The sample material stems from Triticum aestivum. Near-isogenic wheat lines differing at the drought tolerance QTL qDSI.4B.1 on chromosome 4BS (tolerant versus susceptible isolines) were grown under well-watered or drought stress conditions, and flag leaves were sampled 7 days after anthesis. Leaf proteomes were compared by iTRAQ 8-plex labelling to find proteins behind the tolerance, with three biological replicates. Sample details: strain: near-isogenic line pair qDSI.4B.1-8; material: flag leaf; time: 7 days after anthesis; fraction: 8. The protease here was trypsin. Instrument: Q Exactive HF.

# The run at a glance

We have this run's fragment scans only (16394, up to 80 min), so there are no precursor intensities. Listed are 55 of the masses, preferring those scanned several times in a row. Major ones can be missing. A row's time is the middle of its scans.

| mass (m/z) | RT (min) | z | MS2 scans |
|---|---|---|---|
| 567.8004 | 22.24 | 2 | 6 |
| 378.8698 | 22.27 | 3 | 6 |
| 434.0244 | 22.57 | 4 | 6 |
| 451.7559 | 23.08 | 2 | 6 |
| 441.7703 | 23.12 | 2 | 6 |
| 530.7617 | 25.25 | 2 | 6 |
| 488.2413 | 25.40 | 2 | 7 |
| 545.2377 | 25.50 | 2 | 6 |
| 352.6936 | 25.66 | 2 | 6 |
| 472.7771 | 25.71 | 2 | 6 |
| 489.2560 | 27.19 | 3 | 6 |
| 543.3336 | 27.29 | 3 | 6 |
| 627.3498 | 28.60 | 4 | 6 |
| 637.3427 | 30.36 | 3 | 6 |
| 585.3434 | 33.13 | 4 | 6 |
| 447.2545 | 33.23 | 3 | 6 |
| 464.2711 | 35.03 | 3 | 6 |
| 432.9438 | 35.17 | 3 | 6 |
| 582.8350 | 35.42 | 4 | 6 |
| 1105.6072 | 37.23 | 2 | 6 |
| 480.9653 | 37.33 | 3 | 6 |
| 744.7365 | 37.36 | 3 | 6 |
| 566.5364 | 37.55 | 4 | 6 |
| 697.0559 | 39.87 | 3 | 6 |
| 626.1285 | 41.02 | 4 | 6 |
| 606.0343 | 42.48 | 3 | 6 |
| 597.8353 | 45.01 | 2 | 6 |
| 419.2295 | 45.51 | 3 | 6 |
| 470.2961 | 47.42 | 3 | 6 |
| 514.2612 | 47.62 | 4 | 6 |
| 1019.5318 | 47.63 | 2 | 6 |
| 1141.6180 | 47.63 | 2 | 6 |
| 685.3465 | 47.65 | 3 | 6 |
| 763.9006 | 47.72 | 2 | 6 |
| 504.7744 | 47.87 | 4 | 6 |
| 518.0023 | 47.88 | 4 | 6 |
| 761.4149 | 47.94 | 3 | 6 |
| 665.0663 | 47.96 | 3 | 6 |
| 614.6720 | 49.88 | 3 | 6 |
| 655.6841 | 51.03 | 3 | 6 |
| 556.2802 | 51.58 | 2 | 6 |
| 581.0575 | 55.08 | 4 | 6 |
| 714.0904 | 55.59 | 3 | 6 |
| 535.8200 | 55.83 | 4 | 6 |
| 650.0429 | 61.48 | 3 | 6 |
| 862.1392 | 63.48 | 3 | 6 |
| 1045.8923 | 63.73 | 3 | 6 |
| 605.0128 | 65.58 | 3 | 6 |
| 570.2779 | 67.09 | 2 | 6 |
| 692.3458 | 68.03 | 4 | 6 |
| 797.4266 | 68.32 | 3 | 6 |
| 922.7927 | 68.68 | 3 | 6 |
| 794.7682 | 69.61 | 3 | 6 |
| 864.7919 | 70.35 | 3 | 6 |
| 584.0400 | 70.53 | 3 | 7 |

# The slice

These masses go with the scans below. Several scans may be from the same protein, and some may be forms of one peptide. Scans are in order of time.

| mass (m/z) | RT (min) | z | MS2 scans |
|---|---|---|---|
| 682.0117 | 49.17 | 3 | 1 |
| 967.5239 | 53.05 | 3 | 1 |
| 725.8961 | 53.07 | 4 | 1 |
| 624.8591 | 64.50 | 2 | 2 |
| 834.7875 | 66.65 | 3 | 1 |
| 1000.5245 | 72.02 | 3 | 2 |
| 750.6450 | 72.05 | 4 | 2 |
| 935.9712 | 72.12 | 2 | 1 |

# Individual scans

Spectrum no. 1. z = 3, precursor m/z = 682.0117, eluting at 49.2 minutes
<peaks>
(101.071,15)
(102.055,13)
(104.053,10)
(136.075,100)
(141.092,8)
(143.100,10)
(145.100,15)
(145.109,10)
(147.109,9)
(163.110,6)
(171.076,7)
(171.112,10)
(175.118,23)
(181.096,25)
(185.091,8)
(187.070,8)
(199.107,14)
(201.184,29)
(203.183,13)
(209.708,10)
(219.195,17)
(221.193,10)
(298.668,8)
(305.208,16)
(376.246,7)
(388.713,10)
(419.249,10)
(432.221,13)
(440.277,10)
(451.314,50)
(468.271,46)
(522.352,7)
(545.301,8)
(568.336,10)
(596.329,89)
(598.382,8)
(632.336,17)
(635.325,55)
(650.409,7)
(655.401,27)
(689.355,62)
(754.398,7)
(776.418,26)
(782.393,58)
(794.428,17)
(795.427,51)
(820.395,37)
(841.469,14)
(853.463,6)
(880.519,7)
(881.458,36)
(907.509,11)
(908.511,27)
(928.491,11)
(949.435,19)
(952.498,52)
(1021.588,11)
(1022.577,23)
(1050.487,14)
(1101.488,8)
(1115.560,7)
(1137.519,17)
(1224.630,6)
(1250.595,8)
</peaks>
Explained peaks: immonium Q at 101.071, immonium E at 102.055, immonium M at 104.053, immonium Y at 136.075, internal PT-CO at 171.112, y1 at 175.118, internal PT-H2O at 181.096, internal PT at 199.107, y3 at 432.221, a1 at 440.277, b1 at 468.271, y4 at 545.301, a2 at 568.336, b2 at 596.329, y5 at 632.336, y6 at 689.355, b4-H2O at 776.418, b4 at 794.428, y7 at 820.395, b5 at 907.509, y8 at 949.435, y9 at 1050.487, y10 at 1137.519, b8 at 1224.630, y11 at 1250.595
Proposed sequence: [iTRAQ8plex]-YQPTLSTEMGSLQER
Match confidence: secure, 99%

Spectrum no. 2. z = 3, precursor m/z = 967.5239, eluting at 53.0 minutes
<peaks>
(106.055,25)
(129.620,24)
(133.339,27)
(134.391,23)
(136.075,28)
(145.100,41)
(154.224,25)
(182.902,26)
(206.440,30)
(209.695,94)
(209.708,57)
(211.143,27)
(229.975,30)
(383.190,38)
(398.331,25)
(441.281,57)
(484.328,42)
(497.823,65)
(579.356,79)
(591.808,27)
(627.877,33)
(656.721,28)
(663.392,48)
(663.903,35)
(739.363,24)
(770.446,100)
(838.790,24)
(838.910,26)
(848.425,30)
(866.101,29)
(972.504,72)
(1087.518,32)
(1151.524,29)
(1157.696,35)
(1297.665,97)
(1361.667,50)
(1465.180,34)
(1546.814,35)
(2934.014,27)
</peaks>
Explained peaks: immonium Y at 136.075, internal PAVD at 383.190, b3^2+ at 441.281, b4^2+ at 497.823, b5^2+ at 579.356, b6^2+ at 627.877, b7^2+ at 663.392, b9^2+ at 770.446, y7 at 848.425, y9-CH4SO at 972.504, y10 at 1151.524, b5 at 1157.696, y12-CH4SO at 1297.665, y12 at 1361.667
Proposed sequence: [iTRAQ8plex]-SK[iTRAQ8plex]GIYPAVDPLDSTSTM[Oxidation]LQPR
Match confidence: probable, 85%

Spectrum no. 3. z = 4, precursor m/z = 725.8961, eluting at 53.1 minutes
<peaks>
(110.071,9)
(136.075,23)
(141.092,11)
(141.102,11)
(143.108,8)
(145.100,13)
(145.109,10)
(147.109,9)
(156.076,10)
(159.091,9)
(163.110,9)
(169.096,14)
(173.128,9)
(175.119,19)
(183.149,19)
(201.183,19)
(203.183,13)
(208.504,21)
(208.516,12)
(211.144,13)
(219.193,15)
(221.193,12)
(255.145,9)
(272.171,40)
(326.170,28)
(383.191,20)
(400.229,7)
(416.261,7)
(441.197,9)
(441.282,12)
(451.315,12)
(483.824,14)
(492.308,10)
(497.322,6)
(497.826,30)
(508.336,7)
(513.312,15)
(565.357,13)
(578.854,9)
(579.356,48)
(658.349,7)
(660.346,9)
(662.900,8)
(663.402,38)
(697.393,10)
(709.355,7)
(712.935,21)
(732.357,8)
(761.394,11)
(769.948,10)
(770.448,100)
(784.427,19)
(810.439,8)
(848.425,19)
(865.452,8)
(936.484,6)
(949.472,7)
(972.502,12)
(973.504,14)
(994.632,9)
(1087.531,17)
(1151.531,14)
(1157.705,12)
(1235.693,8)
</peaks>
The same neutral mass as scan 2, in a different charge state and at about the same time. The peaks in common include scan 2's b3^2+, b4^2+, b5, b5^2+, b7^2+, b9^2+, y7 and y10.
Explained peaks: immonium Y at 136.075, internal PA-CO at 141.102, internal PA at 169.096, y1 at 175.119, internal PL-CO at 183.149, internal PL at 211.144, y2-NH3 at 255.145, y2 at 272.171, internal DPL at 326.170, internal PAVD at 383.191, y3 at 400.229, internal DPLD at 441.197, b3^2+ at 441.282, b4^2+ at 497.826, y4 at 513.312, b5^2+ at 579.356, y5 at 660.346, b7^2+ at 663.402, y6-CH4SO at 697.393, b8^2+ at 712.935, y6 at 761.394, b9^2+ at 770.448, y7-CH4SO at 784.427, y7 at 848.425, y8 at 949.472, y9-CH4SO at 972.502, y9-CH4SO isotope at 973.504, y10-CH4SO at 1087.531, y10 at 1151.531, b5 at 1157.705
Proposed sequence: [iTRAQ8plex]-SK[iTRAQ8plex]GIYPAVDPLDSTSTM[Oxidation]LQPR
Match confidence: secure, 99%

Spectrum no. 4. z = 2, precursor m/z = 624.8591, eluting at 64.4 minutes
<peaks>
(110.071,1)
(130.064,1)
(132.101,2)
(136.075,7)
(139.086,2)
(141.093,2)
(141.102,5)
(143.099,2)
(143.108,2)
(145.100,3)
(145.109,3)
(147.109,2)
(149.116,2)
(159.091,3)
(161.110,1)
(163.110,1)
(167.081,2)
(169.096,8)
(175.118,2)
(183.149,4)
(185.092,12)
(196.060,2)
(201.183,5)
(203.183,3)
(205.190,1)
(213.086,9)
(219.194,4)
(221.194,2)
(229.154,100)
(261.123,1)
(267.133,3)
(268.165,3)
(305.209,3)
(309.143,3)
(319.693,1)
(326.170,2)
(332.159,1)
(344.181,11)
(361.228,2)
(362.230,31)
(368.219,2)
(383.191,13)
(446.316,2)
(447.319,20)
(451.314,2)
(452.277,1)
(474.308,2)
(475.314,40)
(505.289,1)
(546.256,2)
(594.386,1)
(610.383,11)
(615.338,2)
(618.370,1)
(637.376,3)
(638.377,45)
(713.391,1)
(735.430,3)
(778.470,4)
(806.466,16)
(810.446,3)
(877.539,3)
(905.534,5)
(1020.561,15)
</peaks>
Explained peaks: y1 at 132.101, immonium Y at 136.075, internal PA-CO at 141.102, internal PA at 169.096, internal DP-CO at 185.092, internal DP at 213.086, y2 at 229.154, internal YP at 261.123, internal PAV at 268.165, tag ion at 305.209, y3-H2O at 326.170, internal YPA at 332.159, y3 at 344.181, b1 at 362.230, internal PAVD at 383.191, a2 at 447.319, b2 at 475.314, a3 at 610.383, b3 at 638.377, b4 at 735.430, a5 at 778.470, b5 at 806.466, a6 at 877.539, b6 at 905.534, b7 at 1020.561
Proposed sequence: [iTRAQ8plex]-GIYPAVDPL
Match confidence: secure, 99%

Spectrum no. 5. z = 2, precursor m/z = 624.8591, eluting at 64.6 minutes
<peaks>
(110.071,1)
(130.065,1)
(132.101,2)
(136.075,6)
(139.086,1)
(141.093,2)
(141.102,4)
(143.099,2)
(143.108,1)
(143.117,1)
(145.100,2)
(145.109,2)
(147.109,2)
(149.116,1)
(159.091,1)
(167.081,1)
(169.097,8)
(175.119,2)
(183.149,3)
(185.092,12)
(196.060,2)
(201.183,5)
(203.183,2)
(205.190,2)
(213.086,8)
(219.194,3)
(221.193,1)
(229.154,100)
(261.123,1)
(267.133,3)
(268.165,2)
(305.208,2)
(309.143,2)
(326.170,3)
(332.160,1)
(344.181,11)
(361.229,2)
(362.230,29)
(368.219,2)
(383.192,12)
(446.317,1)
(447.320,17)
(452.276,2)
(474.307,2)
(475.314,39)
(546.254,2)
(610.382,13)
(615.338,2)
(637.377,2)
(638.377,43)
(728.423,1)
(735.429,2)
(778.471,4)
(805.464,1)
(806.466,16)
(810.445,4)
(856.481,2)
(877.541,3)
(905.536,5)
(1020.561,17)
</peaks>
The same precursor as scan 4 and at about the same time. Recurring here: scan 4's b3, b4, b5, b6, b7, y1, y2 and y3.
Explained peaks: y1 at 132.101, immonium Y at 136.075, internal PA-CO at 141.102, internal PA at 169.097, internal DP-CO at 185.092, internal DP at 213.086, y2 at 229.154, internal YP at 261.123, internal PAV at 268.165, tag ion at 305.208, y3-H2O at 326.170, internal YPA at 332.160, y3 at 344.181, b1 at 362.230, internal PAVD at 383.192, a2 at 447.320, b2 at 475.314, a3 at 610.382, b3 at 638.377, b4 at 735.429, a5 at 778.471, b5 at 806.466, a6 at 877.541, b6 at 905.536, b7 at 1020.561
Proposed sequence: [iTRAQ8plex]-GIYPAVDPL
Match confidence: secure, 99%

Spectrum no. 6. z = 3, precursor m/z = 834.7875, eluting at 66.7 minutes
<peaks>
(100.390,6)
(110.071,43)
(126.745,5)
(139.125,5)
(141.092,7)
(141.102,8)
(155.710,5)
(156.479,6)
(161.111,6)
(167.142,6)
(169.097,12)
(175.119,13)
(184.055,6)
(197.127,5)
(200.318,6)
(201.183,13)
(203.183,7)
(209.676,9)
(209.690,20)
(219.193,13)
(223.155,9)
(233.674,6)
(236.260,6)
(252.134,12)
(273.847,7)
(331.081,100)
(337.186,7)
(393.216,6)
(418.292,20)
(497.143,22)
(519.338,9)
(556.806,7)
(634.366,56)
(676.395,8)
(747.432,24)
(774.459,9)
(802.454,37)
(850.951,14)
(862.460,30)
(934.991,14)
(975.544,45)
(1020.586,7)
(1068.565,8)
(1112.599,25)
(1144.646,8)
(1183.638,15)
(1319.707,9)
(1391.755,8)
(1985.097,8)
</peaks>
Explained peaks: immonium H at 110.071, internal PA-CO at 141.102, internal PA at 169.097, y1 at 175.119, internal PAPA at 337.186, b1 at 418.292, b2 at 519.338, y10^2+ at 556.806, b3 at 634.366, y6 at 676.395, y7 at 747.432, a5 at 774.459, b5 at 802.454, y16^2+ at 850.951, y8 at 862.460, y18^2+ at 934.991, y9 at 975.544, y10 at 1112.599, y11 at 1183.638, b10 at 1319.707
Proposed sequence: [iTRAQ8plex]-LTDPAPATTFAHLDATTVLSR
Match confidence: secure, 99%

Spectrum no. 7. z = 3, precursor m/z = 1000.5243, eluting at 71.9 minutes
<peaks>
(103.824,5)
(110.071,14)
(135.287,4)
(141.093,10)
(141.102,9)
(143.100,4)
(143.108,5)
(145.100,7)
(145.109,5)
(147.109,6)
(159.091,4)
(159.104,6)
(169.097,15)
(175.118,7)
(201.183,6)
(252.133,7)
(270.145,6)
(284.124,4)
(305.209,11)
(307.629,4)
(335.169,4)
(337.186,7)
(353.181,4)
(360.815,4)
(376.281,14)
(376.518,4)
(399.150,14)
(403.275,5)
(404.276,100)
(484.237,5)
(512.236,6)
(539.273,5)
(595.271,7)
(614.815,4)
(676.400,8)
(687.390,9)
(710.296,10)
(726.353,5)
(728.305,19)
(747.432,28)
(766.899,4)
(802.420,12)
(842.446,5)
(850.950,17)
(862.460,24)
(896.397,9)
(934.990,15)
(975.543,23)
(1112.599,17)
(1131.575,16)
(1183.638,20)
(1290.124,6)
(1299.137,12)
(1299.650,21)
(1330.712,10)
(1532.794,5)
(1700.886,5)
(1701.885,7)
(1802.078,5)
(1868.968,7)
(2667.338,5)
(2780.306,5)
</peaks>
Compared with scan 6, the neutral mass is about 497.21 Da heavier. Recurring here: scan 6's y6, y7, y8, y9, y10, y11, y16^2+ and y18^2+. Moved by the same mass: that scan's b3 to 1131.575 (b8 here), b5 to 1299.650 (b10 here).
Explained peaks: immonium H at 110.071, internal PA-CO at 141.102, internal PA at 169.097, y1 at 175.118, internal PAT-H2O at 252.133, internal PAT at 270.145, internal PAD at 284.124, tag ion at 305.209, internal PAPA at 337.186, a1 at 376.281, internal PADD at 399.150, b1 at 404.276, internal PADDL at 512.236, y6 at 676.400, b4 at 687.390, y7 at 747.432, y14^2+ at 766.899, b5 at 802.420, y16^2+ at 850.950, y8 at 862.460, y18^2+ at 934.990, y9 at 975.543, y10 at 1112.599, b8 at 1131.575, y11 at 1183.638, y25-NH3^2+ at 1290.124, b10 at 1299.650, y12 at 1330.712, y14 at 1532.794, y16 at 1700.886, y16 isotope at 1701.885, y18 at 1868.968
Proposed sequence: [iTRAQ8plex]-VPADDLTDPAPATTFAHLDATTVLSR
Match confidence: secure, 99%

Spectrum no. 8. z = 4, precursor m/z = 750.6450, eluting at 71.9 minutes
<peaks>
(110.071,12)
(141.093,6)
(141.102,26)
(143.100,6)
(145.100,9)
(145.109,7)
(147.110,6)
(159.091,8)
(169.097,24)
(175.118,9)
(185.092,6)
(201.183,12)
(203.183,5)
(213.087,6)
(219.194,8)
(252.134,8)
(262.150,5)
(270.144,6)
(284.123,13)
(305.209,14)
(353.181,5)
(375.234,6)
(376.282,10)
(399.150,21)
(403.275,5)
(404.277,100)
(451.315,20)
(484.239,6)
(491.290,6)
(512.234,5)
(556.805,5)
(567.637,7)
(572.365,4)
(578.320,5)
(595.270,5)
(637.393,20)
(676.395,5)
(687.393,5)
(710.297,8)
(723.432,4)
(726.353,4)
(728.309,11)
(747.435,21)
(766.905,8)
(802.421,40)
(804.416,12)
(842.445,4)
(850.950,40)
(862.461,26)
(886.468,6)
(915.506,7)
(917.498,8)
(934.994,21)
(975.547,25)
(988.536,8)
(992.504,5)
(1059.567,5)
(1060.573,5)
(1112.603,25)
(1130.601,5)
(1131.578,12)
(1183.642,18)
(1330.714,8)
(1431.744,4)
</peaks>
Same neutral mass as scan 7, at another charge and at about the same time. Recurring here: that scan's y8, y9, y10, y11, y12, y14^2+, y16^2+ and y18^2+.
Explained peaks: immonium H at 110.071, internal PA-CO at 141.102, internal PA at 169.097, y1 at 175.118, internal DP-CO at 185.092, internal DP at 213.087, internal PAT-H2O at 252.134, y2 at 262.150, internal PAT at 270.144, internal PAD at 284.123, tag ion at 305.209, y3 at 375.234, a1 at 376.282, internal PADD at 399.150, b1 at 404.277, internal PADDL at 512.234, y10^2+ at 556.805, y16^3+ at 567.637, b3 at 572.365, y6 at 676.395, b4 at 687.393, y7 at 747.435, y14^2+ at 766.905, b5 at 802.421, y16-NH3^2+ at 842.445, y16^2+ at 850.950, y8 at 862.461, y17^2+ at 886.468, b6 at 915.506, y18^2+ at 934.994, y9 at 975.547, y19^2+ at 992.504, y10 at 1112.603, b8 at 1131.578, y11 at 1183.642, y12 at 1330.714, y13 at 1431.744
Proposed sequence: [iTRAQ8plex]-VPADDLTDPAPATTFAHLDATTVLSR
Match confidence: secure, 99%

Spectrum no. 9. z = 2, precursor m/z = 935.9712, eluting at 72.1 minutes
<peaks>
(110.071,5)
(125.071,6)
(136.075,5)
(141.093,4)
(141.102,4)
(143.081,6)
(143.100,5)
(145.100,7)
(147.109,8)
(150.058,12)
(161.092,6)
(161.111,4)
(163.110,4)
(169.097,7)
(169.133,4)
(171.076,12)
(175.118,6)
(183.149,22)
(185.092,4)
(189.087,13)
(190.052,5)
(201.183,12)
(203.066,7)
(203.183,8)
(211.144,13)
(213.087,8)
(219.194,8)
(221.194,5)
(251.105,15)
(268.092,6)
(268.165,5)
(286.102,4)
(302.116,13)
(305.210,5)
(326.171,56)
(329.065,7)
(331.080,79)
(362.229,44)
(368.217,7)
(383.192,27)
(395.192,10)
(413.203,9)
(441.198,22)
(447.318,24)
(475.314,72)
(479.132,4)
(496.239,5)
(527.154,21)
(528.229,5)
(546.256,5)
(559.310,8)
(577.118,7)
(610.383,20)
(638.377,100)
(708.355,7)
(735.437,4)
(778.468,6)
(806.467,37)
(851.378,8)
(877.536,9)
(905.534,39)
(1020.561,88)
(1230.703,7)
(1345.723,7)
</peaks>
Relative to scan 4, this peptide measures about 622.22 Da heavier. Recurring here: scan 4's b1, b2, b3, b4, b5, b6 and b7. Shifted by that mass: that scan's y2 to 851.378 (y8 here).
Explained peaks: immonium Y at 136.075, internal PA-CO at 141.102, y1 at 150.058, internal ST-CO at 161.092, internal PA at 169.097, internal ST-H2O at 171.076, internal PL-CO at 183.149, internal DP-CO at 185.092, internal ST at 189.087, internal DS at 203.066, internal PL at 211.144, internal DP at 213.087, y2 at 251.105, internal PAV at 268.165, tag ion at 305.210, internal DPL at 326.171, b1 at 362.229, internal PAVD at 383.192, internal PLDS at 413.203, internal DPLD at 441.198, a2 at 447.318, b2 at 475.314, a3 at 610.383, b3 at 638.377, b4 at 735.437, a5 at 778.468, b5 at 806.467, y8 at 851.378, a6 at 877.536, b6 at 905.534, b7 at 1020.561, b9 at 1230.703, b10 at 1345.723
Proposed sequence: [iTRAQ8plex]-GIYPAVDPLDSTSTM
Match confidence: secure, 99%

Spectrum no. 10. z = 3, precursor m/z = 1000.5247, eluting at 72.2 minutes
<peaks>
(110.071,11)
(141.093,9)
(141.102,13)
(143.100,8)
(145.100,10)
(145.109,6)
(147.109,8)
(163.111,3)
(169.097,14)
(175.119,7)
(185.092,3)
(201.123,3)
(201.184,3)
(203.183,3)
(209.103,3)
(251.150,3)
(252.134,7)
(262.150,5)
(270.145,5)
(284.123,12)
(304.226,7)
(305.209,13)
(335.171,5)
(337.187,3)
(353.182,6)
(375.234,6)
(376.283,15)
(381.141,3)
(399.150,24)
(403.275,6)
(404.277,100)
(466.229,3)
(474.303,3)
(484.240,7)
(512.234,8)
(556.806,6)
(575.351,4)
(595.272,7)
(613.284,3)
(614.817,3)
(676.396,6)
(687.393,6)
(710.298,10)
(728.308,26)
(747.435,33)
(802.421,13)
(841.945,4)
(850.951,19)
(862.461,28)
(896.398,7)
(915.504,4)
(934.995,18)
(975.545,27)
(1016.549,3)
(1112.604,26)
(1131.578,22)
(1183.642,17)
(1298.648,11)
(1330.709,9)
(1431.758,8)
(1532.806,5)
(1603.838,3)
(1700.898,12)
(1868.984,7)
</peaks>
Same precursor as scan 7 and at about the same time. The peaks in common include scan 7's y10, y11, y12, y14, y16, y16^2+, y18 and y18^2+.
Explained peaks: immonium H at 110.071, internal PA-CO at 141.102, internal PA at 169.097, y1 at 175.119, internal TV at 201.123, internal AH at 209.103, internal HL at 251.150, internal PAT-H2O at 252.134, y2 at 262.150, internal PAT at 270.145, internal PAD at 284.123, internal PAPA at 337.187, y3 at 375.234, a1 at 376.283, internal PADD at 399.150, b1 at 404.277, y4 at 474.303, internal PADDL at 512.234, y10^2+ at 556.806, y5 at 575.351, internal PADDLT at 613.284, y6 at 676.396, b4 at 687.393, y7 at 747.435, b5 at 802.421, y16-H2O^2+ at 841.945, y16^2+ at 850.951, y8 at 862.461, b6 at 915.504, y18^2+ at 934.995, y9 at 975.545, b7 at 1016.549, y10 at 1112.604, b8 at 1131.578, y11 at 1183.642, y25^2+ at 1298.648, y12 at 1330.709, y13 at 1431.758, y14 at 1532.806, y15 at 1603.838, y16 at 1700.898, y18 at 1868.984
Proposed sequence: [iTRAQ8plex]-VPADDLTDPAPATTFAHLDATTVLSR
Match confidence: secure, 99%

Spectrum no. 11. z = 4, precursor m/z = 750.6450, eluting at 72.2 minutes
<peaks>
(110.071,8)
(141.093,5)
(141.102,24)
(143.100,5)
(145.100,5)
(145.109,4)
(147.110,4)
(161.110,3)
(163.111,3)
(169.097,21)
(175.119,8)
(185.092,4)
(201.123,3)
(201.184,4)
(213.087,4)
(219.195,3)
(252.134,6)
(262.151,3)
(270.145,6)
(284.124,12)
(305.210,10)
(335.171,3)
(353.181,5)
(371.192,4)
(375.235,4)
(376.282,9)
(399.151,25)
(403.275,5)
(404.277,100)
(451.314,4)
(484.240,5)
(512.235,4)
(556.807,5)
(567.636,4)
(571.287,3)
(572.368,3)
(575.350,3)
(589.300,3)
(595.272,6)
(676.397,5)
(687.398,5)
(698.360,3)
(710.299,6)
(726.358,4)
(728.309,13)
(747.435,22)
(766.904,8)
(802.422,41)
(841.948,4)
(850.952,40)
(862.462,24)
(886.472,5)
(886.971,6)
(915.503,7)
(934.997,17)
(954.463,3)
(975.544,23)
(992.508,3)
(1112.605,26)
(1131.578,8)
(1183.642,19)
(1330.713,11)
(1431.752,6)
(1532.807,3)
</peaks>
Same precursor as scan 8 and at about the same time. The peaks in common include scan 8's y12, y13, y14^2+, y16^2+, y16^3+, y17^2+, y18^2+ and y19^2+.
Explained peaks: immonium H at 110.071, internal PA-CO at 141.102, internal PA at 169.097, y1 at 175.119, internal DP-CO at 185.092, internal TV at 201.123, internal DP at 213.087, internal PAT-H2O at 252.134, y2 at 262.151, internal PAT at 270.145, internal PAD at 284.124, tag ion at 305.210, internal PATT at 371.192, y3 at 375.235, a1 at 376.282, internal PADD at 399.151, b1 at 404.277, internal PADDL at 512.235, y10^2+ at 556.807, y16^3+ at 567.636, b3 at 572.368, y5 at 575.350, internal PATTFA at 589.300, y6 at 676.397, b4 at 687.398, y7 at 747.435, y14^2+ at 766.904, b5 at 802.422, y16-H2O^2+ at 841.948, y16^2+ at 850.952, y8 at 862.462, y17^2+ at 886.472, y17^2+ isotope at 886.971, b6 at 915.503, y18^2+ at 934.997, y9 at 975.544, y19^2+ at 992.508, y10 at 1112.605, b8 at 1131.578, y11 at 1183.642, y12 at 1330.713, y13 at 1431.752, y14 at 1532.807
Proposed sequence: [iTRAQ8plex]-VPADDLTDPAPATTFAHLDATTVLSR
Match confidence: secure, 99%

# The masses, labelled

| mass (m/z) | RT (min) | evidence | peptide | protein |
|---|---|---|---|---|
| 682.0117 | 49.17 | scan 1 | [iTRAQ8plex]-YQPTLSTEMGSLQER | atpB |
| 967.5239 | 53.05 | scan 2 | [iTRAQ8plex]-SK[iTRAQ8plex]GIYPAVDPLDSTSTM[Oxidation]LQPR | atpB |
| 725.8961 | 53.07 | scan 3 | [iTRAQ8plex]-SK[iTRAQ8plex]GIYPAVDPLDSTSTM[Oxidation]LQPR | atpB |
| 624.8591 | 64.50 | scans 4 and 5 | [iTRAQ8plex]-GIYPAVDPL | atpB |
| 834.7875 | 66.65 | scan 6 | [iTRAQ8plex]-LTDPAPATTFAHLDATTVLSR | atpB |
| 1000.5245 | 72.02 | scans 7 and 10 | [iTRAQ8plex]-VPADDLTDPAPATTFAHLDATTVLSR | atpB |
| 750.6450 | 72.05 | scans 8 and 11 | [iTRAQ8plex]-VPADDLTDPAPATTFAHLDATTVLSR | atpB |
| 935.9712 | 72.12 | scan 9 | [iTRAQ8plex]-GIYPAVDPLDSTSTM | atpB |

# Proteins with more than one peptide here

- Scans 1, 2, 3, 4, 5, 6, 7, 8, 9, 10 and 11: 6 peptides of ATP synthase subunit beta, chloroplastic (atpB, P20858). These scans cover residues 298-312, 329-354 and 358-378 of its 498 residues.